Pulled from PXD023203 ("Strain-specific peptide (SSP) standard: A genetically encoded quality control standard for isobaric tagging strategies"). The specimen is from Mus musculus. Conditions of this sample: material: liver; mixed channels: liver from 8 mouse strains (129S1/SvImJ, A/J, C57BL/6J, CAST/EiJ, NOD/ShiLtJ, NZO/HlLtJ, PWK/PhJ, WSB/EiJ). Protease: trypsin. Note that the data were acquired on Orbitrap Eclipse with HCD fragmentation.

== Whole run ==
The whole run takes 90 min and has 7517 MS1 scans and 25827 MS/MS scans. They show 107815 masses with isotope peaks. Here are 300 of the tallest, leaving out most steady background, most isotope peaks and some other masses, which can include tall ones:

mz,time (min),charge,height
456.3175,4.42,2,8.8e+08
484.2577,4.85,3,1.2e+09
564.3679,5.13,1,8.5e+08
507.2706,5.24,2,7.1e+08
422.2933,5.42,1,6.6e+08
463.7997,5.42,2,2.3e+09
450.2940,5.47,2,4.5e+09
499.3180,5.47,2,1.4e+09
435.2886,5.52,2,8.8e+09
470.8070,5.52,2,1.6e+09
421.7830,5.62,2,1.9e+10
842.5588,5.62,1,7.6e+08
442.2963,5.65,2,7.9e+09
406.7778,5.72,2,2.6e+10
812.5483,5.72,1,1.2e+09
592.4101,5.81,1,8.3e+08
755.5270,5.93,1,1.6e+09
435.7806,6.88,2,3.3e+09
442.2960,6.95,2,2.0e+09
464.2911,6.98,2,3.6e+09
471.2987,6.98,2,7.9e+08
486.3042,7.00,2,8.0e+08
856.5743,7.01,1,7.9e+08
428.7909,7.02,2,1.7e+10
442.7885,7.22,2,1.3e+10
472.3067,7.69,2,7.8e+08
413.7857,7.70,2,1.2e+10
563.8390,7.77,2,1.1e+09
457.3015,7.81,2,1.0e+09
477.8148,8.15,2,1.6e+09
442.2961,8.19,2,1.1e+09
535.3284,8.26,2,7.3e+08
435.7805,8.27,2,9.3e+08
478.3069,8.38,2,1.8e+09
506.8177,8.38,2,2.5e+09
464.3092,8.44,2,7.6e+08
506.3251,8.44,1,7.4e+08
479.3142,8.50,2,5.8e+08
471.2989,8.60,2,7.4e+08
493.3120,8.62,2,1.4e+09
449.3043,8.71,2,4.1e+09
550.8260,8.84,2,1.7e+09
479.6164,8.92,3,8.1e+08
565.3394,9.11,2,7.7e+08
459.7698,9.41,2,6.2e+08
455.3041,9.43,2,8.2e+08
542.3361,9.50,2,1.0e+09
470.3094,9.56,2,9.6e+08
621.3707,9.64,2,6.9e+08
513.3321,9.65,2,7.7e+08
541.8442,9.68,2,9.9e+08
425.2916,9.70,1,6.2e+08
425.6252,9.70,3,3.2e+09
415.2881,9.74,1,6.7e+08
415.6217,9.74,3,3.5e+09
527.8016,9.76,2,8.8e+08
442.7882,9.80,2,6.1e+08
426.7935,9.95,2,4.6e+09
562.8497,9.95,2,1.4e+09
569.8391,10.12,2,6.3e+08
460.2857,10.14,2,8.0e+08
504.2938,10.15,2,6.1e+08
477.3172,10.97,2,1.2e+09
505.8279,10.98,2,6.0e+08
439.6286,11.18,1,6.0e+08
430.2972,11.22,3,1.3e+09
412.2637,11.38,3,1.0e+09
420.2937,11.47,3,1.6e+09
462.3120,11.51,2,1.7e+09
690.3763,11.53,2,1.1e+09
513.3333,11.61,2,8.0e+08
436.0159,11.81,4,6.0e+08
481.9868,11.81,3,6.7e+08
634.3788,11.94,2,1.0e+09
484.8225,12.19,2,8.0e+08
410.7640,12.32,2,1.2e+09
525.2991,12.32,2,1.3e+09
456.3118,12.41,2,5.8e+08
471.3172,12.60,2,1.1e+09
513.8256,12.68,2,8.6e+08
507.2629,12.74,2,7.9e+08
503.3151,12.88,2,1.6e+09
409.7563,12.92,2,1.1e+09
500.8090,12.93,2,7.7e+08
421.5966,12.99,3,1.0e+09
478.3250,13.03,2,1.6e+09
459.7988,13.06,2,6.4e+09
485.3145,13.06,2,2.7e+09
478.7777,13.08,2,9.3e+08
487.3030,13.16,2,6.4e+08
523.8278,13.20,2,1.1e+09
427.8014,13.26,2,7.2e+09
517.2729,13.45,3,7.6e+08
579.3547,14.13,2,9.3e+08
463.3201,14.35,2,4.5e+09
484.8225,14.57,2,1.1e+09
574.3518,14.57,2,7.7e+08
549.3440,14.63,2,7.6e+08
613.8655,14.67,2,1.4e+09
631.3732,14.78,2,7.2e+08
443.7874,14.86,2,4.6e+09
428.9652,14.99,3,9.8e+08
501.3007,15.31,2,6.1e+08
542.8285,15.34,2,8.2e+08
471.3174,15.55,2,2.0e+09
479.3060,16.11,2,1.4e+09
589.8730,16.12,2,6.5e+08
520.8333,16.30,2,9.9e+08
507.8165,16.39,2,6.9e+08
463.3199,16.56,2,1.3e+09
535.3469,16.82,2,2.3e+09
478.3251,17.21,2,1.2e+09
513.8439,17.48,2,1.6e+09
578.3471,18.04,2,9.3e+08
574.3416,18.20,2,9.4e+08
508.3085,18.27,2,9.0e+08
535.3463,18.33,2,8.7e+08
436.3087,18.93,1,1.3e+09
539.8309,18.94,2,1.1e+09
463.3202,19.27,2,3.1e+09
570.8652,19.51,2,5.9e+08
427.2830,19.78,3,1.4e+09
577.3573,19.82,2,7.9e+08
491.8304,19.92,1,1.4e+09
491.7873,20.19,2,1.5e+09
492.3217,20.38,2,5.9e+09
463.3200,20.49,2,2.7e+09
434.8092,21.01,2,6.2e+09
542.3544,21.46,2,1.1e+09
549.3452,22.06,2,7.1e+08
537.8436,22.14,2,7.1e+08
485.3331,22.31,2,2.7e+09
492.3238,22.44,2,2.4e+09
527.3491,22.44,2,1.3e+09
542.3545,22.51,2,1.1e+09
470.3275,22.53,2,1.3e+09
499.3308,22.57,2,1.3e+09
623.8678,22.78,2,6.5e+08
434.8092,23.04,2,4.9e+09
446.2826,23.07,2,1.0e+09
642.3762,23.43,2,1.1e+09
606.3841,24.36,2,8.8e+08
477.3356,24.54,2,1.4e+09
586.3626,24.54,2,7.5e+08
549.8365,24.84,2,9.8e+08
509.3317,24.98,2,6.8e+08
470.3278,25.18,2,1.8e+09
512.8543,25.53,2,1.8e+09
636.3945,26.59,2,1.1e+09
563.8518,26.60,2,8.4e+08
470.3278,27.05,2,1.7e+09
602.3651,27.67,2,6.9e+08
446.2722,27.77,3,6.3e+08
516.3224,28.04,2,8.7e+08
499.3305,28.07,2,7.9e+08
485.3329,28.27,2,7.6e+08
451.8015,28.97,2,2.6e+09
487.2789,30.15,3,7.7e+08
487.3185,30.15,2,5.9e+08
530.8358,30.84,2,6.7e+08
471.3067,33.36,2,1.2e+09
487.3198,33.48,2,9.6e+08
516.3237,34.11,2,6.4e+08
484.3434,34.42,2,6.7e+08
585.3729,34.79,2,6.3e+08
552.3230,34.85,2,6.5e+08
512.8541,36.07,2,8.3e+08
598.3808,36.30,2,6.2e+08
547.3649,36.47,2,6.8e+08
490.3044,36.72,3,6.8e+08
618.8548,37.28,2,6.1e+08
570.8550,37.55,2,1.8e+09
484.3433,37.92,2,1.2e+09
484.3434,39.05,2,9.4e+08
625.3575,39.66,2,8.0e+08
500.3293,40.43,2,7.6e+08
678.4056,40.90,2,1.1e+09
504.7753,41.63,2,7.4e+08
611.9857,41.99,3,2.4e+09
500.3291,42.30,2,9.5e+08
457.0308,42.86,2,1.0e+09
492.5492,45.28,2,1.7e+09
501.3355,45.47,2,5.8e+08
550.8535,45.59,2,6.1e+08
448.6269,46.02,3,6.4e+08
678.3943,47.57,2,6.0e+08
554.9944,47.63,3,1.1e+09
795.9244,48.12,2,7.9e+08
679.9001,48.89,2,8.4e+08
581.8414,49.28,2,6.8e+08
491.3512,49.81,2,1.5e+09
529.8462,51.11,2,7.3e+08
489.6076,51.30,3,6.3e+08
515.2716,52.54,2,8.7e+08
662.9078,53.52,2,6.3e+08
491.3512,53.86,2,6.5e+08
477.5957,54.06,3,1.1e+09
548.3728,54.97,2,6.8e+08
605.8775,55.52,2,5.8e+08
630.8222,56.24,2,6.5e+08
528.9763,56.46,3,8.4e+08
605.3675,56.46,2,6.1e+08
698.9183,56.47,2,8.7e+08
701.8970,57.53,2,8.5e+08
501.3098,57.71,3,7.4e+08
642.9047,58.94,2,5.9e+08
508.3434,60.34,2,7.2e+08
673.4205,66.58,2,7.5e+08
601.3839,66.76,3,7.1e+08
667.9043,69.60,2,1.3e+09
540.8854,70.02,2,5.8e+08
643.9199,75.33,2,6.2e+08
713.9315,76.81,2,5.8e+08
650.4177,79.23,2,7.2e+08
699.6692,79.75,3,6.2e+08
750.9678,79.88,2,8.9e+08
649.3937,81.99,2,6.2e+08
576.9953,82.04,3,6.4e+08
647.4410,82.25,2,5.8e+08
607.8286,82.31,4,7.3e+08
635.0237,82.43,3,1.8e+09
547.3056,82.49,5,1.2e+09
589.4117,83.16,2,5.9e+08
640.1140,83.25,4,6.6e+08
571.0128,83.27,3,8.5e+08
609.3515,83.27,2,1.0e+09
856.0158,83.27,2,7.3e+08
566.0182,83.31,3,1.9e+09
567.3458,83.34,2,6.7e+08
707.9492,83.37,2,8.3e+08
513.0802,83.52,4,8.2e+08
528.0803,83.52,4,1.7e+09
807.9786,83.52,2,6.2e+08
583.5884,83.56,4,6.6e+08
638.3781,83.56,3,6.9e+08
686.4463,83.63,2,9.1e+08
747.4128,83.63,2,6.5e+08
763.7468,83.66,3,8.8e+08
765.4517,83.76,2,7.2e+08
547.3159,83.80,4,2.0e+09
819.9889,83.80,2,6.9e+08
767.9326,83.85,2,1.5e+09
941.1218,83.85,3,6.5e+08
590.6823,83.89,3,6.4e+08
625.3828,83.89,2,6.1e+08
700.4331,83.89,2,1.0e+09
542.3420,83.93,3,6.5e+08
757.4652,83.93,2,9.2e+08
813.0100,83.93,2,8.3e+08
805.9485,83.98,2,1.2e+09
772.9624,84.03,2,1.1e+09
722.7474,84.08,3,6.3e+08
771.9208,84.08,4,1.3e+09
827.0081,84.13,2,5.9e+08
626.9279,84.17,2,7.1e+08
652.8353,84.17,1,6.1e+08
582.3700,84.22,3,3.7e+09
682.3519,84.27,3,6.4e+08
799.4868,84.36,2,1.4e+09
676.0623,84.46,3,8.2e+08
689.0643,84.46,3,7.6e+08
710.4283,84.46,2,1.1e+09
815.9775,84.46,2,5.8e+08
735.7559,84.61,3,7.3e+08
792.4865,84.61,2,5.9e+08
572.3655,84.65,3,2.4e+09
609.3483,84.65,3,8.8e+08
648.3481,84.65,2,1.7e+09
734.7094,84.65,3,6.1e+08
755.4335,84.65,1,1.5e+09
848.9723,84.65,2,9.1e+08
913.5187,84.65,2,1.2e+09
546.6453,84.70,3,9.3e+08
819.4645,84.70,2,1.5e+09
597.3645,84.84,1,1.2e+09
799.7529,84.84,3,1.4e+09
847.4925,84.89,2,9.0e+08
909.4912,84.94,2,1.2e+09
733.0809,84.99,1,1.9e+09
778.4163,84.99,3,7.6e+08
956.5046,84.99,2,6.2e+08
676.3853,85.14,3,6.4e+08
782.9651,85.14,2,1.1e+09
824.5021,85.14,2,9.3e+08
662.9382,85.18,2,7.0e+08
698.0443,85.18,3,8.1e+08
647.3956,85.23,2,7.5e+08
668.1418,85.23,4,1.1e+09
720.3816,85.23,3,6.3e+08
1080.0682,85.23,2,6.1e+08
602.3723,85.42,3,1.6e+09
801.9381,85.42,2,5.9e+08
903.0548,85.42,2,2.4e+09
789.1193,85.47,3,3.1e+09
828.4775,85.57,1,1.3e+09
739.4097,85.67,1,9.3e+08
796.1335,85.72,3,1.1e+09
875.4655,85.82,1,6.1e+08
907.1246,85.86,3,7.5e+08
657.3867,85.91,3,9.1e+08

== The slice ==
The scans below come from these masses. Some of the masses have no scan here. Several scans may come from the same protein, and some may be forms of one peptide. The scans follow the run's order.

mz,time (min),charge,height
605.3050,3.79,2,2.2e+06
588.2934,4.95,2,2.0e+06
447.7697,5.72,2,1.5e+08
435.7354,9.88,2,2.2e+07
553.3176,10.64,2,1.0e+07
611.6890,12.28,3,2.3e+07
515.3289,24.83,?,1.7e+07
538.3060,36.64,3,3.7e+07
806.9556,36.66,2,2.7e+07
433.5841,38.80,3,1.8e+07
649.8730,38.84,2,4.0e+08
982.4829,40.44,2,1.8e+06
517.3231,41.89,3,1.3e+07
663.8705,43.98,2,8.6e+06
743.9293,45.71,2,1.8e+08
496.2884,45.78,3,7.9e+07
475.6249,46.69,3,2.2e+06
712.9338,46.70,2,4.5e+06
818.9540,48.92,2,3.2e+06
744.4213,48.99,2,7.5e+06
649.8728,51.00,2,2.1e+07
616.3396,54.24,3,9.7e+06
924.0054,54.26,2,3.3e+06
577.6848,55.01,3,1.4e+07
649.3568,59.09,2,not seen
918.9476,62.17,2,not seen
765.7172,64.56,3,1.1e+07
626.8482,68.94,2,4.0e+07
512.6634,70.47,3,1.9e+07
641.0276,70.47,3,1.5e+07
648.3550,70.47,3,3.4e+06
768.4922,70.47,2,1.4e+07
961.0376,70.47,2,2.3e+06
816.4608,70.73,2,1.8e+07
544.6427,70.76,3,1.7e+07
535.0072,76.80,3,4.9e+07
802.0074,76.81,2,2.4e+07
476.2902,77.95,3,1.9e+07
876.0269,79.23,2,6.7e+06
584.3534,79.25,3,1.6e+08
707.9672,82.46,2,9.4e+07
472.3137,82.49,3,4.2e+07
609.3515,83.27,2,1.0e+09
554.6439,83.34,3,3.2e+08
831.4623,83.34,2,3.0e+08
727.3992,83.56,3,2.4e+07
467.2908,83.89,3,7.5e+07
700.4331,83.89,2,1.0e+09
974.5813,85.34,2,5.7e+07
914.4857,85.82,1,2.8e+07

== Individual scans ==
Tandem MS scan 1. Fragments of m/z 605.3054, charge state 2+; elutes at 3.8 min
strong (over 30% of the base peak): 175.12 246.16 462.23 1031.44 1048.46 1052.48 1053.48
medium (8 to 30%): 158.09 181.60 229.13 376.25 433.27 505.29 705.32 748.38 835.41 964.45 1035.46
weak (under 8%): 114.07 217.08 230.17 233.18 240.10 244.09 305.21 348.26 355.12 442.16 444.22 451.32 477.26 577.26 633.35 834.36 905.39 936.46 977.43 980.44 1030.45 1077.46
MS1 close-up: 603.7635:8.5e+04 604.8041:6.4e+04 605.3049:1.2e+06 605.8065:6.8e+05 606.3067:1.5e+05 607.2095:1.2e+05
Labelled peaks:
m/z 175.12: y1 +R
m/z 246.16: y2 +A
m/z 462.23: y4 +SE
m/z 577.26: y5 +D
m/z 705.32: y6 +Q
m/z 834.36: y7 +E
m/z 376.25: b1 +(tmtpro)-A
m/z 505.29: b2 +E
m/z 633.35: b3 +Q
m/z 748.38: b4 +D
m/z 835.41: b5 +S
m/z 964.45: b6 +E
m/z 158.09: y1-17
m/z 229.13: y2-17
m/z 444.22: y4-18
m/z 348.26: a1
m/z 936.46: a6
m/z 217.08: internal SE
m/z 244.09: internal QD
m/z 305.21: whole tag
Call: (tmtpro)-AEQDSEAR (secure, 99%)
From: a variant or close relative of Serine beta-lactamase-like protein LACTB, mitochondrial (Lactb, Q9EP89)

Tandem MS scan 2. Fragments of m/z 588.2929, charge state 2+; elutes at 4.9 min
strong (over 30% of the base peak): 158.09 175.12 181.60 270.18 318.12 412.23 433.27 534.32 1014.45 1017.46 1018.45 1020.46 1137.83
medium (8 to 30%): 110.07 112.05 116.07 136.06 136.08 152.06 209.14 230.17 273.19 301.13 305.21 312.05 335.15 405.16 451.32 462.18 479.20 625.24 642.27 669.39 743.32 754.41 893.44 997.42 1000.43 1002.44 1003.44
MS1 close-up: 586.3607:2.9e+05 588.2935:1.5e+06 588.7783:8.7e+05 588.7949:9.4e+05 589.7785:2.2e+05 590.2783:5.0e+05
Labelled peaks:
m/z 175.12: y1 +R
m/z 335.15: y2 +C(cam)
m/z 479.20: y4 +GS
m/z 642.27: y5 +Y
m/z 743.32: y6 +T
m/z 433.27: b1 +(tmtpro)-Q
m/z 534.32: b2 +T
m/z 754.41: b4 +YG
m/z 158.09: y1-17
m/z 318.12: y2-17
m/z 405.16: y3-17
m/z 462.18: y4-17
m/z 625.24: y5-17
m/z 669.39: a3
m/z 136.08: imm. Y
m/z 305.21: whole tag
Call: (tmtpro)-QTYGSC(cam)R (secure, 99%)
From: Serine beta-lactamase-like protein LACTB, mitochondrial (Lactb, Q9EP89)

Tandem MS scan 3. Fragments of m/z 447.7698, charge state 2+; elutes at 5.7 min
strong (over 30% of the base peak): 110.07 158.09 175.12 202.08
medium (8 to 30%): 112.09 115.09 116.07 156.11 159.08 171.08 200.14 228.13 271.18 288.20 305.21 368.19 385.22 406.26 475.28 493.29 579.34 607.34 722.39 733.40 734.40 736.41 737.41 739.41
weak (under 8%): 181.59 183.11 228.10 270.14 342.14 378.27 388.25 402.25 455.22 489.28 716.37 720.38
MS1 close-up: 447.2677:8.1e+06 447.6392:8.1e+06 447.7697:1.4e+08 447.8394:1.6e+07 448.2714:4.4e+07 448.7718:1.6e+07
Labelled peaks: no assignments
Call: no confident match

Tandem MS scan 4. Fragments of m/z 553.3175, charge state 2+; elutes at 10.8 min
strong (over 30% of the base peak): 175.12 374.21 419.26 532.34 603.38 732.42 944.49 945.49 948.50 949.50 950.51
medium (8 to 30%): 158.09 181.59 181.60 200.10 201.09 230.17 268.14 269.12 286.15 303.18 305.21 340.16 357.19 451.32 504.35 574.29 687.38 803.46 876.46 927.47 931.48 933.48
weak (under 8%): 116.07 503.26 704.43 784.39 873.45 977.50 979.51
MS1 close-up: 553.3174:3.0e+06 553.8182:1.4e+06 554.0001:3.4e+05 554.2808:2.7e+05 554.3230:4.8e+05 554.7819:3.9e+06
Labelled peaks:
m/z 175.12: y1 +R
m/z 303.18: y2 +Q
m/z 374.21: y3 +A
m/z 503.26: y4 +E
m/z 574.29: y5 +A
m/z 687.38: y6 +L
m/z 419.26: b1 +(tmtpro)-N
m/z 532.34: b2 +L
m/z 603.38: b3 +A
m/z 732.42: b4 +E
m/z 803.46: b5 +A
m/z 158.09: y1-17
m/z 286.15: y2-17
m/z 357.19: y3-17
m/z 504.35: a2
m/z 704.43: a4
m/z 305.21: whole tag
Call: (tmtpro)-NLAEAQR (secure, 99%)
From: Electrogenic aspartate/glutamate antiporter SLC25A13, mitochondrial (Slc25a13, Q9QXX4)

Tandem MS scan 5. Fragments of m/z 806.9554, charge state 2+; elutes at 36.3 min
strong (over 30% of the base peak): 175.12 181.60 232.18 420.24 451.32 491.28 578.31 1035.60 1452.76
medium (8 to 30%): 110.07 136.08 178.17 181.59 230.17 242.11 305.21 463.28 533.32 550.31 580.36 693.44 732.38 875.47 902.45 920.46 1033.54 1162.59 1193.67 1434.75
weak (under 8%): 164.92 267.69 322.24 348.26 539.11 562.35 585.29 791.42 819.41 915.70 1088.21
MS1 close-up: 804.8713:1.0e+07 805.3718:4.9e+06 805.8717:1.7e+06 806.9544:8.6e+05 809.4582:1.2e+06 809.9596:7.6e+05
Labelled peaks:
m/z 451.32: y1 +K(tmtpro)
m/z 580.36: y2 +E
m/z 693.44: y3 +L
m/z 1035.60: y7
m/z 1193.67: y9 +AS
m/z 420.24: b1 +(tmtpro)-D
m/z 491.28: b2 +A
m/z 578.31: b3 +S
m/z 732.38: b5 +PG
m/z 819.41: b6 +S
m/z 920.46: b7 +T
m/z 1033.54: b8 +L
m/z 1162.59: b9 +E
m/z 562.35: y2-18
m/z 902.45: b7-18
m/z 463.28: a2
m/z 550.31: a3
m/z 791.42: a6
m/z 242.11: internal SPG
m/z 585.29: internal PGSTLE
m/z 305.21: whole tag
Call: (tmtpro)-DASPGSTLEK(tmtpro) (secure, 99%)
From: a variant or close relative of Hydroxymethylglutaryl-CoA synthase, mitochondrial (Hmgcs2, P54869)

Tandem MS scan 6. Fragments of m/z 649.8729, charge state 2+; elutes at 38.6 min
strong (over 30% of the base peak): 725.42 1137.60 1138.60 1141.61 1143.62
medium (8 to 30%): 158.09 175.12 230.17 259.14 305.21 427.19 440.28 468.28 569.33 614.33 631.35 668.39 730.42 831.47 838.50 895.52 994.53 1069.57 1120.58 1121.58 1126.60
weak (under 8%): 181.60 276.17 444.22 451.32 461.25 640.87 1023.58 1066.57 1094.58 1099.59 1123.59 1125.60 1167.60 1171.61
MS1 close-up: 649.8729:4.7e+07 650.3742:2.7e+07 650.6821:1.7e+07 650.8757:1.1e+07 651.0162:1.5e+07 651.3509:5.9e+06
Labelled peaks:
m/z 175.12: y1 +R
m/z 276.17: y2 +T
m/z 461.25: y4 +GQ
m/z 631.35: y6 +GL
m/z 730.42: y7 +V
m/z 831.47: y8 +T
m/z 468.28: b1 +(tmtpro)-Y
m/z 569.33: b2 +T
m/z 668.39: b3 +V
m/z 725.42: b4 +G
m/z 838.50: b5 +L
m/z 895.52: b6 +G
m/z 1023.58: b7 +Q
m/z 158.09: y1-17
m/z 259.14: y2-17
m/z 444.22: y4-17
m/z 614.33: y6-17
m/z 440.28: a1
m/z 640.87: p-18^2
m/z 305.21: whole tag
Call: (tmtpro)-YTVGLGQTR (secure, 99%)
From: Hydroxymethylglutaryl-CoA synthase, mitochondrial (Hmgcs2, P54869)

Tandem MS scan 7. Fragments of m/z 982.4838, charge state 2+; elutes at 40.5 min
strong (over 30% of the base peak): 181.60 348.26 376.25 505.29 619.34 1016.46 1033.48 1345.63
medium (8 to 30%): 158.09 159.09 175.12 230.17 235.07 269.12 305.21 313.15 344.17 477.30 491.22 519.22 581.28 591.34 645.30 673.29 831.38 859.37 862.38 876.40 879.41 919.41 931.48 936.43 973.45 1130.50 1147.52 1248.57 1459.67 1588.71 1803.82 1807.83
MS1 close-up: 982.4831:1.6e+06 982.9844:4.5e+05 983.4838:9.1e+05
Labelled peaks:
m/z 175.12: y1 +R
m/z 581.28: y4 +GYW
m/z 879.41: y8
m/z 936.43: y9 +G
m/z 1033.48: y10 +P
m/z 1147.52: y11 +N
m/z 1248.57: y12 +T
m/z 1345.63: y13 +P
m/z 1459.67: y14 +N
m/z 1588.71: y15 +E
m/z 376.25: b1 +(tmtpro)-A
m/z 505.29: b2 +E
m/z 619.34: b3 +N
m/z 931.48: b6 +PTN
m/z 158.09: y1-17
m/z 344.17: y2-17
m/z 862.38: y8-17
m/z 919.41: y9-17
m/z 1016.46: y10-17
m/z 1130.50: y11-17
m/z 348.26: a1
m/z 477.30: a2
m/z 591.34: a3
m/z 269.12: internal NPG
m/z 313.15: internal NPT
m/z 519.22: internal PGGSGY
m/z 159.09: imm. W
m/z 305.21: whole tag
Call: (tmtpro)-AENPTNPGPGGSGYWR (secure, 99%)
From: Fibrinogen alpha chain (Fga, E9PV24)

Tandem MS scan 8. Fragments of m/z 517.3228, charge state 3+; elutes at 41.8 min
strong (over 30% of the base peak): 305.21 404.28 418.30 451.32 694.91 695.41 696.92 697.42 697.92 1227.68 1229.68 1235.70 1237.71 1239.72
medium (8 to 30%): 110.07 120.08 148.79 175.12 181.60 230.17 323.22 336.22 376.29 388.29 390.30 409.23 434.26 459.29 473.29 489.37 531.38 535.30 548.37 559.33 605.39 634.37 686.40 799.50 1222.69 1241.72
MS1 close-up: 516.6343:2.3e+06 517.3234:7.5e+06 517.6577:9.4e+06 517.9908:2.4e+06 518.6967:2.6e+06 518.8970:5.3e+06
Labelled peaks:
m/z 451.32: y1 +K(tmtpro)
m/z 548.37: y2 +P
m/z 605.39: y3 +G
m/z 418.30: b1 +(tmtpro)-I
m/z 531.38: b2 +L
m/z 473.29: b5^2 +REE
m/z 799.50: b4-17
m/z 390.30: a1
m/z 305.21: whole tag
Call: (tmtpro)-ILREEGPK(tmtpro) (secure, 99%)
From: Electrogenic aspartate/glutamate antiporter SLC25A13, mitochondrial (Slc25a13, Q9QXX4)

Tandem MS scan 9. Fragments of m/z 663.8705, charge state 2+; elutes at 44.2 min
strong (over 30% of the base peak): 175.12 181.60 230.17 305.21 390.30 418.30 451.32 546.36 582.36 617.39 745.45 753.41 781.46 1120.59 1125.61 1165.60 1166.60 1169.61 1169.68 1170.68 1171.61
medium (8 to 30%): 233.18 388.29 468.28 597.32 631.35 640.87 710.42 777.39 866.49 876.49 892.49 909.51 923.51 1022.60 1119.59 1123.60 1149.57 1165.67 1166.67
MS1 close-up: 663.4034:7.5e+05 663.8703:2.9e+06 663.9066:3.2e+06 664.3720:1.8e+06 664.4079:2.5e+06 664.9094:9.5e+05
Labelled peaks:
m/z 175.12: y1 +R
m/z 631.35: y6
m/z 468.28: b1 +(tmtpro)-Y
m/z 597.32: b2 +T(fo)
m/z 753.41: b4 +VG
m/z 866.49: b5 +L
m/z 923.51: b6 +G
m/z 305.21: whole tag
Call: (tmtpro)-YT(fo)VGLGQTR (uncertain, 40%)
From: Hydroxymethylglutaryl-CoA synthase, mitochondrial (Hmgcs2, P54869), if the peptide is right

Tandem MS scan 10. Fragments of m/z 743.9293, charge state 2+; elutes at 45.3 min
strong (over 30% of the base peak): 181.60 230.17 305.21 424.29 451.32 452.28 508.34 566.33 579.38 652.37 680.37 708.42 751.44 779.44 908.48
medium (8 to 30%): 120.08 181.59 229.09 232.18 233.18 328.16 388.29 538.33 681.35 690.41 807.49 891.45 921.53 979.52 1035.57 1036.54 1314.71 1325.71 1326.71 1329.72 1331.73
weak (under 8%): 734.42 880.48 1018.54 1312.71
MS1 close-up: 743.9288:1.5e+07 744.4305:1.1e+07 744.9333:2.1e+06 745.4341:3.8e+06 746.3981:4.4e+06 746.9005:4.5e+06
Labelled peaks:
m/z 451.32: y1 +K(tmtpro)
m/z 508.34: y2 +G
m/z 579.38: y3 +A
m/z 708.42: y4 +E
m/z 807.49: y5 +V
m/z 921.53: y6 +N
m/z 1035.57: y7 +N
m/z 452.28: b1 +(tmtpro)-F
m/z 566.33: b2 +N
m/z 680.37: b3 +N
m/z 779.44: b4 +V
m/z 908.48: b5 +E
m/z 979.52: b6 +A
m/z 1036.54: b7 +G
m/z 690.41: y4-18
m/z 891.45: b5-17
m/z 424.29: a1
m/z 538.33: a2
m/z 652.37: a3
m/z 751.44: a4
m/z 880.48: a5
m/z 229.09: internal NN
m/z 328.16: internal NNV
m/z 120.08: imm. F
m/z 305.21: whole tag
Call: (tmtpro)-FNNVEAGK(tmtpro) (secure, 99%)
From: Hydroxymethylglutaryl-CoA synthase, mitochondrial (Hmgcs2, P54869)

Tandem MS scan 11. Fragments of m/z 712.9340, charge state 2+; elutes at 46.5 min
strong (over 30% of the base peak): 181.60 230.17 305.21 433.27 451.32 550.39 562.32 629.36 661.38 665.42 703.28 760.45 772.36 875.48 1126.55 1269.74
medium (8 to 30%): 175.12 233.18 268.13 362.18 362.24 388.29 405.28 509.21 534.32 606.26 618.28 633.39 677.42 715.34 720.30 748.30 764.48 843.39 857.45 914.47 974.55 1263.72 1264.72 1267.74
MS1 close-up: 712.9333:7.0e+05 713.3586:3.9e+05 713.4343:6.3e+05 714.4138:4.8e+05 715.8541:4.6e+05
Labelled peaks:
m/z 451.32: y1 +K(tmtpro)
m/z 550.39: y2 +V
m/z 665.42: y3 +D
m/z 764.48: y4 +V
m/z 433.27: b1 +(tmtpro)-Q
m/z 562.32: b2 +E
m/z 661.38: b3 +V
m/z 760.45: b4 +V
m/z 875.48: b5 +D
m/z 974.55: b6 +V
m/z 405.28: a1
m/z 534.32: a2
m/z 633.39: a3
m/z 305.21: whole tag
Call: (tmtpro)-QEVVDVK(tmtpro) (secure, 99%)
From: Endoplasmic reticulum aminopeptidase 1 (Erap1, Q9EQH2)

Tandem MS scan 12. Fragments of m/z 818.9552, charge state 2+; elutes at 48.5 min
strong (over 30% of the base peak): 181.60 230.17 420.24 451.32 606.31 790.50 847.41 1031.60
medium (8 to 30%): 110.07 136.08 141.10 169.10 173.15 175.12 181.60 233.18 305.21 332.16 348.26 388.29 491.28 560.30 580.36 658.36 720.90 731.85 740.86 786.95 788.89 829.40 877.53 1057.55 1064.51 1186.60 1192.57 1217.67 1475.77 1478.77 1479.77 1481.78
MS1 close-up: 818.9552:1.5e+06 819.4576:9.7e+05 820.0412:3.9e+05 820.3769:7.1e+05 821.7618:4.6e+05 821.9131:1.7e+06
Labelled peaks:
m/z 451.32: y1 +K(tmtpro)
m/z 580.36: y2 +E
m/z 790.50: y4 +PL
m/z 877.53: y5 +S
m/z 1031.60: y7 +PG
m/z 1217.67: y9 +AS(fo)
m/z 420.24: b1 +(tmtpro)-D
m/z 491.28: b2 +A
m/z 606.31: b3 +S(fo)
m/z 847.41: b6 +PGS
m/z 1057.55: b8 +PL
m/z 1186.60: b9 +E
m/z 829.40: b6-18
m/z 305.21: whole tag
Call: (tmtpro)-DAS(fo)PGSPLEK(tmtpro) (probable, 90%)
From: Hydroxymethylglutaryl-CoA synthase, mitochondrial (Hmgcs2, P54869)

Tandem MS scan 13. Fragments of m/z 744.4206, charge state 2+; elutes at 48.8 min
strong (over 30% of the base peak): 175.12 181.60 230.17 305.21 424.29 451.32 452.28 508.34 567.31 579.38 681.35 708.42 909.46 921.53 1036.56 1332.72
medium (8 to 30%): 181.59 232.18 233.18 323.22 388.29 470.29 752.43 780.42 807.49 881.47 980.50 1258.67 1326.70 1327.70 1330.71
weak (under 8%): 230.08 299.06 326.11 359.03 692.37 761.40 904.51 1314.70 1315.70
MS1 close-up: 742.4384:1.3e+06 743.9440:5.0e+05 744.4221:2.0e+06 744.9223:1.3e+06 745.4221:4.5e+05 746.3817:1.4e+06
Relative to scan 10, this peptide measures about 0.98 Da heavier. Shared peaks include that scan's b1, y1, y2, y3, y4, y5 and y6. Shifted by that mass: that scan's b2 to 567.31, b3 to 681.35, b4 to 780.42, b5 to 909.46, b6 to 980.50.
Labelled peaks:
m/z 451.32: y1 +K(tmtpro)
m/z 508.34: y2 +G
m/z 579.38: y3 +A
m/z 708.42: y4 +E
m/z 807.49: y5 +V
m/z 921.53: y6 +N
m/z 1036.56: y7 +N(deam)
m/z 452.28: b1 +(tmtpro)-F
m/z 567.31: b2 +N(deam)
m/z 681.35: b3 +N
m/z 780.42: b4 +V
m/z 909.46: b5 +E
m/z 980.50: b6 +A
m/z 904.51: y6-17
m/z 424.29: a1
m/z 752.43: a4
m/z 881.47: a5
m/z 230.08: internal N(deam)N
m/z 305.21: whole tag
Call: (tmtpro)-FN(deam)NVEAGK(tmtpro) (secure, 99%)
From: Hydroxymethylglutaryl-CoA synthase, mitochondrial (Hmgcs2, P54869)

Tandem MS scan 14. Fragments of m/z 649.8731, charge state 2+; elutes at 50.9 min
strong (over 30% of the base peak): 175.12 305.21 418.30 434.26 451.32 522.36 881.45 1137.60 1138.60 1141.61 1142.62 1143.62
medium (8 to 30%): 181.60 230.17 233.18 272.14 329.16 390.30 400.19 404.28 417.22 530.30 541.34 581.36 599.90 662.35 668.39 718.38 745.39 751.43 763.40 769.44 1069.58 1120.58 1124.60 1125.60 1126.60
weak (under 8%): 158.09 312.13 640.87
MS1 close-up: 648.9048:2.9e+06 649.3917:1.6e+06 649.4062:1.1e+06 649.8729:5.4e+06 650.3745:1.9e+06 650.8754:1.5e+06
Labelled peaks:
m/z 175.12: y1 +R
m/z 417.22: y4 +AGN
m/z 530.30: y5 +L
m/z 718.38: y7 +ST
m/z 881.45: y8 +Y
m/z 418.30: b1 +(tmtpro)-I
m/z 581.36: b2 +Y
m/z 668.39: b3 +S
m/z 769.44: b4 +T
m/z 158.09: y1-17
m/z 272.14: y2-17
m/z 329.16: y3-17
m/z 400.19: y4-17
m/z 751.43: b4-18
m/z 390.30: a1
m/z 640.87: p-18^2
m/z 305.21: whole tag
Call: (tmtpro)-IYSTLAGNR (secure, 99%)
From: Electrogenic aspartate/glutamate antiporter SLC25A13, mitochondrial (Slc25a13, Q9QXX4)

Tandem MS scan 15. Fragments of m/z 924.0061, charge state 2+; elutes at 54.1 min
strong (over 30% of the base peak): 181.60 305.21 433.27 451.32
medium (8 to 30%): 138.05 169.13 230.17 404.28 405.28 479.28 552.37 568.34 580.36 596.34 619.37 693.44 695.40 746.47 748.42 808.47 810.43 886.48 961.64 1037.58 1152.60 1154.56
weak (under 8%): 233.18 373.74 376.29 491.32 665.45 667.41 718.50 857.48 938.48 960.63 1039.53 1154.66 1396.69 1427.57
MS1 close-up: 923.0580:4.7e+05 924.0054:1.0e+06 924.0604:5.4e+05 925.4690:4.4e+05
Labelled peaks:
m/z 451.32: y1 +K(tmtpro)
m/z 580.36: y2 +E
m/z 693.44: y3 +L
m/z 808.47: y4 +D
m/z 1037.58: y6 +QT
m/z 1152.60: y7 +D
m/z 433.27: b1 +(tmtpro)-Q
m/z 596.34: b2 +Y
m/z 695.40: b3 +V
m/z 810.43: b4 +D
m/z 938.48: b5 +Q
m/z 1039.53: b6 +T
m/z 1154.56: b7 +D
m/z 1396.69: b9 +LE
m/z 405.28: a1
m/z 568.34: a2
m/z 667.41: a3
m/z 305.21: whole tag
Call: (tmtpro)-QYVDQTDLEK(tmtpro) (secure, 99%)
From: Hydroxymethylglutaryl-CoA synthase, mitochondrial (Hmgcs2, P54869)

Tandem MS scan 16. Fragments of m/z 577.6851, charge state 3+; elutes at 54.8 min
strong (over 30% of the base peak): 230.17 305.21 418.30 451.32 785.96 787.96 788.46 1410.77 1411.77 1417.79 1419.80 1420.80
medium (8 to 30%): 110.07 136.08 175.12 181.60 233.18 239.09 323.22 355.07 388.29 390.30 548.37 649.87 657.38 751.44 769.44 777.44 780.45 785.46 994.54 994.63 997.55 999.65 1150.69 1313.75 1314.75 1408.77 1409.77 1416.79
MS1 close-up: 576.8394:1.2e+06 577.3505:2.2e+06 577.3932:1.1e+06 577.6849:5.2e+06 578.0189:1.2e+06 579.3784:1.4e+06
Against scan 14, this peptide measures about 432.30 Da heavier. The peaks in common include that scan's b1 and b4. Shifted by that mass: scan 14's y7 to 1150.69 (y8 here), y8 to 1313.75 (y9 here).
Labelled peaks:
m/z 451.32: y1 +K(tmtpro)
m/z 1150.69: y8
m/z 1313.75: y9 +Y
m/z 657.38: y9^2
m/z 418.30: b1 +(tmtpro)-I
m/z 769.44: b4 +YST
m/z 751.44: b4-18
m/z 390.30: a1
m/z 136.08: imm. Y
m/z 305.21: whole tag
m/z 1314.75: y9 13C
Call: (tmtpro)-IYSTLAGNRK(tmtpro) (probable, 90%)
From: Electrogenic aspartate/glutamate antiporter SLC25A13, mitochondrial (Slc25a13, Q9QXX4)

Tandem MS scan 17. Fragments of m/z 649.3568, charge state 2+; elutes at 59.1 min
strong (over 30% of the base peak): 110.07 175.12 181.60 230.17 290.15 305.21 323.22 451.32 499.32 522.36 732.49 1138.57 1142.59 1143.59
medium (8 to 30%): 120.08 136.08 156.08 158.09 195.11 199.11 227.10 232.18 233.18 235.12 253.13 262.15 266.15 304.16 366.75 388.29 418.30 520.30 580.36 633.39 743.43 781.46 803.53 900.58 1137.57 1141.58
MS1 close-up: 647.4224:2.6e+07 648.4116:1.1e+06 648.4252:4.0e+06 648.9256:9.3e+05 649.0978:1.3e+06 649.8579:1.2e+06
Labelled peaks:
m/z 175.12: y1 +R
m/z 290.15: y2 +D
m/z 520.30: b2 +(tmtpro)-NT
m/z 633.39: b3 +L
m/z 158.09: y1-17
m/z 120.08: imm. F
m/z 305.21: whole tag
Call: (tmtpro)-NTLFIDDR (probable, 95%)
From: Acid ceramidase (Asah1, Q9WV54)

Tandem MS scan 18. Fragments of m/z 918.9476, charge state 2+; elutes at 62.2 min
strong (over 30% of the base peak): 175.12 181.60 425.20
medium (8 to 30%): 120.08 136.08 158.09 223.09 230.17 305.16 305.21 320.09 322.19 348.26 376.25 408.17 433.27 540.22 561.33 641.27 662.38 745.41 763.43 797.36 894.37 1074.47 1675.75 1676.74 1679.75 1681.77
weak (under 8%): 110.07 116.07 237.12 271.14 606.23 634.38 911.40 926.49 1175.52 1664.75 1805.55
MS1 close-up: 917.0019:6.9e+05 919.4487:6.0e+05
Labelled peaks:
m/z 175.12: y1 +R
m/z 322.19: y2 +F
m/z 425.20: y3 +C
m/z 540.22: y4 +D
m/z 641.27: y5 +T
m/z 797.36: y7 +GV
m/z 911.40: y8 +N
m/z 1074.47: y9 +Y
m/z 1175.52: y10 +T
m/z 376.25: b1 +(tmtpro)-A
m/z 433.27: b2 +G
m/z 561.33: b3 +Q
m/z 662.38: b4 +T
m/z 763.43: b5 +T
m/z 926.49: b6 +Y
m/z 158.09: y1-17
m/z 305.16: y2-17
m/z 408.17: y3-17
m/z 894.37: y8-17
m/z 745.41: b5-18
m/z 348.26: a1
m/z 634.38: a4
m/z 271.14: internal NGV
m/z 320.09: internal TDC
m/z 120.08: imm. F
m/z 136.08: imm. Y
m/z 305.21: whole tag
Call: (tmtpro)-AGQTTYNGVTDCFR (secure, 99%)
From: Electrogenic aspartate/glutamate antiporter SLC25A13, mitochondrial (Slc25a13, Q9QXX4)

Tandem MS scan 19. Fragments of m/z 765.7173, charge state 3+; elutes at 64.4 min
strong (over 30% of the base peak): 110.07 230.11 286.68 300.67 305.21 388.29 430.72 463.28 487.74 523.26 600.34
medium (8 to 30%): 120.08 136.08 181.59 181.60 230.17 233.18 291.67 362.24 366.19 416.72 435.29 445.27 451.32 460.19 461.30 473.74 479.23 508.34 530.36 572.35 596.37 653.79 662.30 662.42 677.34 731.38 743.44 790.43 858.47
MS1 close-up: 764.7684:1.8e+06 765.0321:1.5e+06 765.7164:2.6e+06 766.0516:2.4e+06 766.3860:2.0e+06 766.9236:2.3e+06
Labelled peaks:
m/z 230.11: y2 +PN
m/z 662.42: y3 +K(tmtpro)
m/z 362.24: b1 +(tmtpro)-G
m/z 463.28: b2 +T
m/z 600.34: b3 +H
m/z 300.67: b3^2
m/z 731.38: b4 +M
m/z 366.19: b4^2
m/z 430.72: b5^2 +E
m/z 487.74: b6^2 +N
m/z 523.26: b7^2 +A
m/z 662.30: b9^2 +YD
m/z 445.27: b2-18
m/z 291.67: b3-18^2
m/z 479.23: b6-17^2
m/z 653.79: b9-17^2
m/z 435.29: a2
m/z 572.35: a3
m/z 530.36: internal K(tmtpro)P
m/z 596.37: internal YK(tmtpro)
m/z 743.44: internal FYK(tmtpro)
m/z 858.47: internal DFYK(tmtpro)
m/z 110.07: imm. H
m/z 120.08: imm. F
m/z 136.08: imm. Y
m/z 305.21: whole tag
Call: (tmtpro)-GTHMENAYDFYK(tmtpro)PN (secure, 99%)
From: Hydroxymethylglutaryl-CoA synthase, mitochondrial (Hmgcs2, P54869)

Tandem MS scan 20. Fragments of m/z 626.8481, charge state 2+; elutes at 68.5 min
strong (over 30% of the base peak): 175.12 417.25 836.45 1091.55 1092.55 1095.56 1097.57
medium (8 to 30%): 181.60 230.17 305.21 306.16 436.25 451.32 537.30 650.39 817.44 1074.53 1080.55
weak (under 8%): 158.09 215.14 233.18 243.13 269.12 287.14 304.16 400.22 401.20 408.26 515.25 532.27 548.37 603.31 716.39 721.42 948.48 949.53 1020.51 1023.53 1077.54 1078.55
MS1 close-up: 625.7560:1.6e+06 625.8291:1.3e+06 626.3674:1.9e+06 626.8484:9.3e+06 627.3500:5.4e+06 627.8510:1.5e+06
Labelled peaks:
m/z 175.12: y1 +R
m/z 304.16: y2 +E
m/z 417.25: y3 +I
m/z 532.27: y4 +D
m/z 603.31: y5 +A
m/z 716.39: y6 +L
m/z 817.44: y7 +T
m/z 436.25: b1 +(tmtpro)-M
m/z 537.30: b2 +T
m/z 650.39: b3 +L
m/z 721.42: b4 +A
m/z 836.45: b5 +D
m/z 949.53: b6 +I
m/z 158.09: y1-17
m/z 287.14: y2-17
m/z 400.22: y3-17
m/z 515.25: y4-17
m/z 408.26: a1
m/z 215.14: internal TL
m/z 243.13: internal IE
m/z 401.20: internal TLAD
m/z 305.21: whole tag
Call: (tmtpro)-MTLADIER (secure, 99%)
From: Electrogenic aspartate/glutamate antiporter SLC25A13, mitochondrial (Slc25a13, Q9QXX4)

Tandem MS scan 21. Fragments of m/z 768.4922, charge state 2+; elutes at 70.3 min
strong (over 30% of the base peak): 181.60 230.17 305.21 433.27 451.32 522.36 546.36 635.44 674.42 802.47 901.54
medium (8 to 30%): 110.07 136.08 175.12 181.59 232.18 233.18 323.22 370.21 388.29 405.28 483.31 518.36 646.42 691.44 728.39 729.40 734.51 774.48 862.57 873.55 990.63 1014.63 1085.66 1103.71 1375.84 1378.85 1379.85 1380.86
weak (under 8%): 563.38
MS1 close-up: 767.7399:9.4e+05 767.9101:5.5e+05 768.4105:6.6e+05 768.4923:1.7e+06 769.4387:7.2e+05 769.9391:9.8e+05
Labelled peaks:
m/z 451.32: y1 +K(tmtpro)
m/z 522.36: y2 +A
m/z 635.44: y3 +I
m/z 734.51: y4 +V
m/z 862.57: y5 +Q
m/z 990.63: y6 +Q
m/z 1103.71: y7 +L
m/z 433.27: b1 +(tmtpro)-Q
m/z 546.36: b2 +L
m/z 674.42: b3 +Q
m/z 802.47: b4 +Q
m/z 901.54: b5 +V
m/z 1014.63: b6 +I
m/z 1085.66: b7 +A
m/z 405.28: a1
m/z 518.36: a2
m/z 646.42: a3
m/z 774.48: a4
m/z 873.55: a5
m/z 370.21: internal LQQ
m/z 305.21: whole tag
Call: (tmtpro)-QLQQVIAK(tmtpro) (secure, 99%)
From: Fibrinogen alpha chain (Fga, E9PV24)

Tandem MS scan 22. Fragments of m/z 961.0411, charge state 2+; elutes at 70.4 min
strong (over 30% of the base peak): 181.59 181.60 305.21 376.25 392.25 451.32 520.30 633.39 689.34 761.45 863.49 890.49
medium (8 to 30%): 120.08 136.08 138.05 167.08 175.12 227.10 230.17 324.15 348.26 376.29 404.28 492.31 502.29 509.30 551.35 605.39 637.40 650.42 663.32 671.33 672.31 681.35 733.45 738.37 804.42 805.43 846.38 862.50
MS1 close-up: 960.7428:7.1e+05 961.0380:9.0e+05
Labelled peaks:
m/z 451.32: y1 +K(tmtpro)
m/z 637.40: y2 +W
m/z 863.49: y4 +PE
m/z 392.25: b1 +(tmtpro)-S
m/z 520.30: b2 +Q
m/z 633.39: b3 +L
m/z 761.45: b4 +Q
m/z 890.49: b5 +E
m/z 502.29: b2-18
m/z 492.31: a2
m/z 605.39: a3
m/z 733.45: a4
m/z 862.50: a5
m/z 324.15: internal PPE
m/z 305.21: whole tag
Call: (tmtpro)-SQLQEAPPEWK(tmtpro) (secure, 99%)
From: Fibrinogen alpha chain (Fga, E9PV24)

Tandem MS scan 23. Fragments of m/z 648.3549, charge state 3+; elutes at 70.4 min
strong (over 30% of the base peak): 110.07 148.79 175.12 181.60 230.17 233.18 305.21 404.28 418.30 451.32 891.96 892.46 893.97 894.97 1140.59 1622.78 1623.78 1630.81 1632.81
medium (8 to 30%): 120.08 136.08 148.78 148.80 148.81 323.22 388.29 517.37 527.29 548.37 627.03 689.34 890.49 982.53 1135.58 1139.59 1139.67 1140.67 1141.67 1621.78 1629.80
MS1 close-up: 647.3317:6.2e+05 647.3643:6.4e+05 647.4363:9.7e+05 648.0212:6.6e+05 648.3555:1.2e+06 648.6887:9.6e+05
Labelled peaks: no assignments
Call: unidentified

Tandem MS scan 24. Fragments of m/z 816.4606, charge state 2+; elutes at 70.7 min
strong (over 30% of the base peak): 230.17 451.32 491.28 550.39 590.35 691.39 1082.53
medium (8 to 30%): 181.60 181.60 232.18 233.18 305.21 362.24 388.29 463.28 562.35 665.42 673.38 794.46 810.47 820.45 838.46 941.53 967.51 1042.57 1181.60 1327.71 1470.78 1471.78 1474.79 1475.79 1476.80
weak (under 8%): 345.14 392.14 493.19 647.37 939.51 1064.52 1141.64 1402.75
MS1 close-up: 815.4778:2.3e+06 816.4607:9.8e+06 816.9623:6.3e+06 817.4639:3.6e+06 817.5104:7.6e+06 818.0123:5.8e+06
Labelled peaks:
m/z 451.32: y1 +K(tmtpro)
m/z 550.39: y2 +V
m/z 665.42: y3 +D
m/z 794.46: y4 +E
m/z 941.53: y5 +F
m/z 1042.57: y6 +T
m/z 1141.64: y7 +V
m/z 362.24: b1 +(tmtpro)-G
m/z 491.28: b2 +E
m/z 590.35: b3 +V
m/z 691.39: b4 +T
m/z 838.46: b5 +F
m/z 967.51: b6 +E
m/z 1082.53: b7 +D
m/z 1181.60: b8 +V
m/z 673.38: b4-18
m/z 820.45: b5-18
m/z 1064.52: b7-18
m/z 463.28: a2
m/z 562.35: a3
m/z 810.47: a5
m/z 939.51: a6
m/z 392.14: internal FED
m/z 493.19: internal TFED
m/z 305.21: whole tag
Call: (tmtpro)-GEVTFEDVK(tmtpro) (secure, 99%)
From: Electrogenic aspartate/glutamate antiporter SLC25A13, mitochondrial (Slc25a13, Q9QXX4)

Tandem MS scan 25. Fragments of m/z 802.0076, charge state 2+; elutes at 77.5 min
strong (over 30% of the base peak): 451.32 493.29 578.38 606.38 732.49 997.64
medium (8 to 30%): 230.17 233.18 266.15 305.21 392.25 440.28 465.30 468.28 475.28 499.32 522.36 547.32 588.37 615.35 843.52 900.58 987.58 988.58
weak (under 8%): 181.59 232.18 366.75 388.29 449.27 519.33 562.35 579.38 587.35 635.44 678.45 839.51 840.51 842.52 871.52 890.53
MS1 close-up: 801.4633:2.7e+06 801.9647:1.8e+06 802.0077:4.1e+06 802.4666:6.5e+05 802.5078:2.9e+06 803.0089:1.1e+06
Labelled peaks:
m/z 451.32: y1 +K(tmtpro)
m/z 522.36: y2 +A
m/z 635.44: y3 +L
m/z 732.49: y4 +P
m/z 900.58: y6 +PA
m/z 997.64: y7 +P
m/z 499.32: y7^2
m/z 392.25: b1 +(tmtpro)-S
m/z 493.29: b2 +T
m/z 606.38: b3 +I
m/z 871.52: b6 +PPA
m/z 475.28: b2-18
m/z 588.37: b3-18
m/z 465.30: a2
m/z 578.38: a3
m/z 266.15: internal PPA
m/z 547.32: internal PPAPLA
m/z 305.21: whole tag
Call: (tmtpro)-STIPPAPLAK(tmtpro) (secure, 99%)
From: Hydroxymethylglutaryl-CoA synthase, mitochondrial (Hmgcs2, P54869)

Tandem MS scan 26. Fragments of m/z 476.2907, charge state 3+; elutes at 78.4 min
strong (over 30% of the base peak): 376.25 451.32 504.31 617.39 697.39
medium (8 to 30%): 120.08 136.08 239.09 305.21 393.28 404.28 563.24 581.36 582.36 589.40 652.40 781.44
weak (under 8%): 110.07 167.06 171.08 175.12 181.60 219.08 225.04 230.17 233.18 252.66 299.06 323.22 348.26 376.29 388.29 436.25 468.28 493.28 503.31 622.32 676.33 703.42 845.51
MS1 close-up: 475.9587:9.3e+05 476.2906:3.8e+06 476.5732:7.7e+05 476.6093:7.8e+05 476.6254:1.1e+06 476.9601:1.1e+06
Labelled peaks:
m/z 451.32: y1 +K(tmtpro)
m/z 582.36: y2 +M
m/z 697.39: y3 +D
m/z 376.25: b1 +(tmtpro)-A
m/z 504.31: b2 +Q
m/z 617.39: b3 +L
m/z 845.51: b5 +ID
m/z 348.26: a1
m/z 589.40: a3
m/z 305.21: whole tag
Call: (tmtpro)-AQLIDMK(tmtpro) (secure, 99%)
From: Fibrinogen alpha chain (Fga, E9PV24)

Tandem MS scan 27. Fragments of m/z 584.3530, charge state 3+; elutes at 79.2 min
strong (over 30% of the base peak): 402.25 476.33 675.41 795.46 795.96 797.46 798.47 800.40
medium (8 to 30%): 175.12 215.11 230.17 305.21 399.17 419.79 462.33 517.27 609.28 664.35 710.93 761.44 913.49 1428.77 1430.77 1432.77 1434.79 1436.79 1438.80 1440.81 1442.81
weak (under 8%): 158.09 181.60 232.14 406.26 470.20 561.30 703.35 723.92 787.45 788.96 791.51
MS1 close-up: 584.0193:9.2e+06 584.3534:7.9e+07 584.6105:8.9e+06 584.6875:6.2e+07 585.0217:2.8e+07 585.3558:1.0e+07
Labelled peaks:
m/z 175.12: y1 +R
m/z 232.14: y2 +G
m/z 402.25: y4 +AV
m/z 517.27: y5 +D
m/z 703.35: y6 +W
m/z 800.40: y7 +P
m/z 913.49: y8 +L
m/z 406.26: b1 +(tmtpro)-T
m/z 419.79: b2^2 +K(tmtpro)
m/z 476.33: b3^2 +L
m/z 675.41: b6^2 +PWD
m/z 710.93: b7^2 +A
m/z 158.09: y1-17
m/z 215.11: y2-17
m/z 399.17: internal PWD
m/z 470.20: internal PWDA
m/z 305.21: whole tag
Call: (tmtpro)-TK(tmtpro)LPWDAVGR (secure, 99%)
From: Hydroxymethylglutaryl-CoA synthase, mitochondrial (Hmgcs2, P54869)

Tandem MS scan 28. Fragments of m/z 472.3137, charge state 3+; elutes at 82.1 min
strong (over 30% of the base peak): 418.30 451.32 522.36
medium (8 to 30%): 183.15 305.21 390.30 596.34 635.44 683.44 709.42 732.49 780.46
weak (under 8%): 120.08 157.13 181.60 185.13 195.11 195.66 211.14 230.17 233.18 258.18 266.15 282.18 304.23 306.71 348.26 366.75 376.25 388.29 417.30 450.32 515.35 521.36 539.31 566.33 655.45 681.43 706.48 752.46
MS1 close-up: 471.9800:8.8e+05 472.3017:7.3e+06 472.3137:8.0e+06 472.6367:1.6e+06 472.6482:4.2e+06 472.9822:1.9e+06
Relative to scan 25, the neutral mass is about 188.08 Da lighter. Recurring here: scan 25's y1, y2, y3 and y4. Shifted by that mass: scan 25's b3 to 418.30 (b1 here), b6 to 683.44 (b4 here).
Labelled peaks:
m/z 451.32: y1 +K(tmtpro)
m/z 522.36: y2 +A
m/z 635.44: y3 +L
m/z 732.49: y4 +P
m/z 366.75: y4^2
m/z 418.30: b1 +(tmtpro)-I
m/z 515.35: b2 +P
m/z 683.44: b4 +PA
m/z 390.30: a1
m/z 655.45: a4
m/z 157.13: internal LA-28
m/z 183.15: internal PL-28
m/z 185.13: internal LA
m/z 195.11: internal PP
m/z 211.14: internal PL
m/z 266.15: internal PPA
m/z 282.18: internal APL
m/z 305.21: whole tag
Call: (tmtpro)-IPPAPLAK(tmtpro) (secure, 99%)
From: Hydroxymethylglutaryl-CoA synthase, mitochondrial (Hmgcs2, P54869)

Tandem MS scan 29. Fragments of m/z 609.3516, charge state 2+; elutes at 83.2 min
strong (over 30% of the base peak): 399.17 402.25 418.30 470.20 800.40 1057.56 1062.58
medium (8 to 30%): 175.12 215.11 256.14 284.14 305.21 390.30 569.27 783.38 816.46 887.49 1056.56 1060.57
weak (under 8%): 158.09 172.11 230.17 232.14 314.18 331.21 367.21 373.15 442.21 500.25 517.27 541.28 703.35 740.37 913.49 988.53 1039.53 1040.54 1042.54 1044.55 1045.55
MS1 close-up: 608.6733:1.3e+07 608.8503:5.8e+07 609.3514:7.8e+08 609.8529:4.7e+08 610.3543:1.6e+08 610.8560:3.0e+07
Compared with scan 27, the neutral mass is about 533.35 Da lighter. Recurring here: that scan's y1, y2, y4, y5, y6 and y7.
Labelled peaks:
m/z 175.12: y1 +R
m/z 232.14: y2 +G
m/z 331.21: y3 +V
m/z 402.25: y4 +A
m/z 517.27: y5 +D
m/z 703.35: y6 +W
m/z 800.40: y7 +P
m/z 418.30: b1 +(tmtpro)-L
m/z 816.46: b4 +PWD
m/z 887.49: b5 +A
m/z 158.09: y1-17
m/z 215.11: y2-17
m/z 314.18: y3-17
m/z 500.25: y5-17
m/z 783.38: y7-17
m/z 390.30: a1
m/z 256.14: internal PW-28
m/z 284.14: internal PW
m/z 373.15: internal WDA
m/z 399.17: internal PWD
m/z 470.20: internal PWDA
m/z 569.27: internal PWDAV
m/z 305.21: whole tag
Call: (tmtpro)-LPWDAVGR (secure, 99%)
From: Hydroxymethylglutaryl-CoA synthase, mitochondrial (Hmgcs2, P54869)

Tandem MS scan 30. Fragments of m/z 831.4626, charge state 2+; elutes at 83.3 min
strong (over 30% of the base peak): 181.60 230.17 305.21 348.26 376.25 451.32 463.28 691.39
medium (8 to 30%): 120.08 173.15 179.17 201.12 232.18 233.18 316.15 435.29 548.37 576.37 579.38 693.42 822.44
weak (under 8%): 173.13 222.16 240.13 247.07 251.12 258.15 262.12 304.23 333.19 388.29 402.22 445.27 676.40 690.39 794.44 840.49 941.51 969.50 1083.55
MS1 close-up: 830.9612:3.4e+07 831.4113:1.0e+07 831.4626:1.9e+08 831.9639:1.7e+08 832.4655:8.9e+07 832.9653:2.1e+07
Labelled peaks:
m/z 451.32: y1 +K(tmtpro)
m/z 579.38: y2 +Q
m/z 693.42: y3 +N
m/z 840.49: y4 +F
m/z 376.25: b1 +(tmtpro)-A
m/z 463.28: b2 +S
m/z 576.37: b3 +L
m/z 691.39: b4 +D
m/z 822.44: b5 +M
m/z 969.50: b6 +F
m/z 1083.55: b7 +N
m/z 676.40: y3-17
m/z 445.27: b2-18
m/z 348.26: a1
m/z 435.29: a2
m/z 548.37: a3
m/z 794.44: a5
m/z 941.51: a6
m/z 173.13: internal SL-28
m/z 201.12: internal SL
m/z 247.07: internal DM
m/z 262.12: internal FN
m/z 316.15: internal SLD
m/z 120.08: imm. F
m/z 305.21: whole tag
Call: (tmtpro)-ASLDMFNQK(tmtpro) (secure, 99%)
From: Hydroxymethylglutaryl-CoA synthase, mitochondrial (Hmgcs2, P54869)

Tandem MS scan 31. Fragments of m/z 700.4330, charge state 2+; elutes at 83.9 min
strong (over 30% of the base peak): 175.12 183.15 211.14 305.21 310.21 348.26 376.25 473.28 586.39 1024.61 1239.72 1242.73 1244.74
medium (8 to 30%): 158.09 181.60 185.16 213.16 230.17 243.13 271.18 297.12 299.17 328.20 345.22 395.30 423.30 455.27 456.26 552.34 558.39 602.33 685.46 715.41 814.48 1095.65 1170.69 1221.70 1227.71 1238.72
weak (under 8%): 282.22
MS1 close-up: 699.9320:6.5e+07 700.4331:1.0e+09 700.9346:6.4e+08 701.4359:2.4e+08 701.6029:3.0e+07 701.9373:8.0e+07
Labelled peaks:
m/z 175.12: y1 +R
m/z 345.22: y3 +GL
m/z 473.28: y4 +Q
m/z 602.33: y5 +E
m/z 715.41: y6 +L
m/z 814.48: y7 +V
m/z 1024.61: y9 +PL
m/z 376.25: b1 +(tmtpro)-A
m/z 586.39: b3 +PL
m/z 685.46: b4 +V
m/z 158.09: y1-17
m/z 271.18: y2-17
m/z 328.20: y3-17
m/z 455.27: y4-18
m/z 456.26: y4-17
m/z 348.26: a1
m/z 558.39: a3
m/z 183.15: internal PL-28
m/z 185.16: internal LV-28
m/z 211.14: internal PL
m/z 213.16: internal LV
m/z 243.13: internal LE
m/z 299.17: internal QGL
m/z 310.21: internal PLV
m/z 423.30: internal PLVL
m/z 552.34: internal PLVLE
m/z 305.21: whole tag
Call: (tmtpro)-APLVLEQGLR (secure, 99%)
From: Hydroxymethylglutaryl-CoA synthase, mitochondrial (Hmgcs2, P54869)

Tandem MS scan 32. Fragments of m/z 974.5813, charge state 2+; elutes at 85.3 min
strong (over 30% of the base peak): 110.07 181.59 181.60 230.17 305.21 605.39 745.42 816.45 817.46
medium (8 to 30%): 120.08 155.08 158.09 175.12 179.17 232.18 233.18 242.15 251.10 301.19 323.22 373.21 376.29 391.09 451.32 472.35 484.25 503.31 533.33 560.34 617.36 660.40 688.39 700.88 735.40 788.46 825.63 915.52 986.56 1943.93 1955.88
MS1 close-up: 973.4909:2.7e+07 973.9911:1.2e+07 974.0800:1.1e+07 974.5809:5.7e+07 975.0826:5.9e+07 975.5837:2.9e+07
Labelled peaks:
m/z 451.32: y1 +K(tmtpro)
m/z 605.39: y3 +GP
m/z 503.31: b2 +(tmtpro)-PT
m/z 560.34: b3 +G
m/z 617.36: b4 +G
m/z 688.39: b5 +A
m/z 745.42: b6 +G
m/z 816.45: b7 +A
m/z 915.52: b8 +V
m/z 986.56: b9 +A
m/z 660.40: a5
m/z 788.46: a7
m/z 242.15: internal AVA
m/z 305.21: whole tag
m/z 817.46: b7 13C
Call: (tmtpro)-PTGGAGAVAMLIGPK(tmtpro) (secure, 99%)
From: Hydroxymethylglutaryl-CoA synthase, mitochondrial (Hmgcs2, P54869)

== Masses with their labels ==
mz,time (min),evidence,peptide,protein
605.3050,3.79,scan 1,(tmtpro)-AEQDSEAR,a variant or close relative of Lactb
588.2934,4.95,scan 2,(tmtpro)-QTYGSC(cam)R,Lactb
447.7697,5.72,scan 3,unlabelled,-
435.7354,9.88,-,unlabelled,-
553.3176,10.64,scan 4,(tmtpro)-NLAEAQR,Slc25a13
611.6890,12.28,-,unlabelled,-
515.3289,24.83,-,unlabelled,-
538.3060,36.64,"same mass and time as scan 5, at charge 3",(tmtpro)-DASPGSTLEK(tmtpro),a variant or close relative of Hmgcs2
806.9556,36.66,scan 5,(tmtpro)-DASPGSTLEK(tmtpro),a variant or close relative of Hmgcs2
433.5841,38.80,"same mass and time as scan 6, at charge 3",(tmtpro)-YTVGLGQTR,Hmgcs2
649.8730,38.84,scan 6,(tmtpro)-YTVGLGQTR,Hmgcs2
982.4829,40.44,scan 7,(tmtpro)-AENPTNPGPGGSGYWR,Fga
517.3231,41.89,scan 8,(tmtpro)-ILREEGPK(tmtpro),Slc25a13
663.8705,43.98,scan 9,(tmtpro)-YT(fo)VGLGQTR (only a guess),"Hmgcs2, if the peptide is right"
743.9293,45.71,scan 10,(tmtpro)-FNNVEAGK(tmtpro),Hmgcs2
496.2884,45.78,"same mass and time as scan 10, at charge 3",(tmtpro)-FNNVEAGK(tmtpro),Hmgcs2
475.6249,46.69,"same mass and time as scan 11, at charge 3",(tmtpro)-QEVVDVK(tmtpro),Erap1
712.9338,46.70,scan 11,(tmtpro)-QEVVDVK(tmtpro),Erap1
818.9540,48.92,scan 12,(tmtpro)-DAS(fo)PGSPLEK(tmtpro),Hmgcs2
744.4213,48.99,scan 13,(tmtpro)-FN(deam)NVEAGK(tmtpro),Hmgcs2
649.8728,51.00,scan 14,(tmtpro)-IYSTLAGNR,Slc25a13
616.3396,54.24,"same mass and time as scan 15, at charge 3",(tmtpro)-QYVDQTDLEK(tmtpro),Hmgcs2
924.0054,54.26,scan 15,(tmtpro)-QYVDQTDLEK(tmtpro),Hmgcs2
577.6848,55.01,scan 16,(tmtpro)-IYSTLAGNRK(tmtpro),Slc25a13
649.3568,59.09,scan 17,(tmtpro)-NTLFIDDR,Asah1
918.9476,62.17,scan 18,(tmtpro)-AGQTTYNGVTDCFR,Slc25a13
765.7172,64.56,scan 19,(tmtpro)-GTHMENAYDFYK(tmtpro)PN,Hmgcs2
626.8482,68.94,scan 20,(tmtpro)-MTLADIER,Slc25a13
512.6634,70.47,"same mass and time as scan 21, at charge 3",(tmtpro)-QLQQVIAK(tmtpro),Fga
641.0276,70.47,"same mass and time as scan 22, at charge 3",(tmtpro)-SQLQEAPPEWK(tmtpro),Fga
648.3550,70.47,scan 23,unlabelled,-
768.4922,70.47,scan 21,(tmtpro)-QLQQVIAK(tmtpro),Fga
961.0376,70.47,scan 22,(tmtpro)-SQLQEAPPEWK(tmtpro),Fga
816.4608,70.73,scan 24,(tmtpro)-GEVTFEDVK(tmtpro),Slc25a13
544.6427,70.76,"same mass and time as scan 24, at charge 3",(tmtpro)-GEVTFEDVK(tmtpro),Slc25a13
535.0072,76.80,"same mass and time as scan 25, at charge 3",(tmtpro)-STIPPAPLAK(tmtpro),Hmgcs2
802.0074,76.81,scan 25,(tmtpro)-STIPPAPLAK(tmtpro),Hmgcs2
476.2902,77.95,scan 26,(tmtpro)-AQLIDMK(tmtpro),Fga
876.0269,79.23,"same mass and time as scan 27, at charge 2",(tmtpro)-TK(tmtpro)LPWDAVGR,Hmgcs2
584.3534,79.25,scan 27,(tmtpro)-TK(tmtpro)LPWDAVGR,Hmgcs2
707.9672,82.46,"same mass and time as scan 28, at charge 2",(tmtpro)-IPPAPLAK(tmtpro),Hmgcs2
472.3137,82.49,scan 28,(tmtpro)-IPPAPLAK(tmtpro),Hmgcs2
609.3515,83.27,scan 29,(tmtpro)-LPWDAVGR,Hmgcs2
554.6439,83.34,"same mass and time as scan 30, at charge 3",(tmtpro)-ASLDMFNQK(tmtpro),Hmgcs2
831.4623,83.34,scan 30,(tmtpro)-ASLDMFNQK(tmtpro),Hmgcs2
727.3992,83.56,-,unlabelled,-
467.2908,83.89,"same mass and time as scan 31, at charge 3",(tmtpro)-APLVLEQGLR,Hmgcs2
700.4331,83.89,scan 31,(tmtpro)-APLVLEQGLR,Hmgcs2
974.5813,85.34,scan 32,(tmtpro)-PTGGAGAVAMLIGPK(tmtpro),Hmgcs2
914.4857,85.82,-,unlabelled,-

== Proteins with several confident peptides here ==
- Scans 1 and 2: 2 peptides of Serine beta-lactamase-like protein LACTB, mitochondrial (Lactb, Q9EP89) or of its close relatives.
- Scans 4, 8, 14, 16, 18, 20 and 24: 7 peptides of Electrogenic aspartate/glutamate antiporter SLC25A13, mitochondrial (Slc25a13, Q9QXX4). These scans cover residues 105-113, 236-245, 285-292, 304-310, 555-568 and 570-577 of its 676 residues.
- Scans 5, 6, 10, 12, 13, 15, 19, 25, 27, 28, 29, 30, 31 and 32: 13 peptides of Hydroxymethylglutaryl-CoA synthase, mitochondrial (Hmgcs2, P54869) or of its close relatives. Scan 9 may belong here too.
- Scans 7, 21, 22 and 26: 4 peptides of Fibrinogen alpha chain (Fga, E9PV24). These scans cover residues 162-168, 204-211, 240-250 and 296-311 of its 789 residues.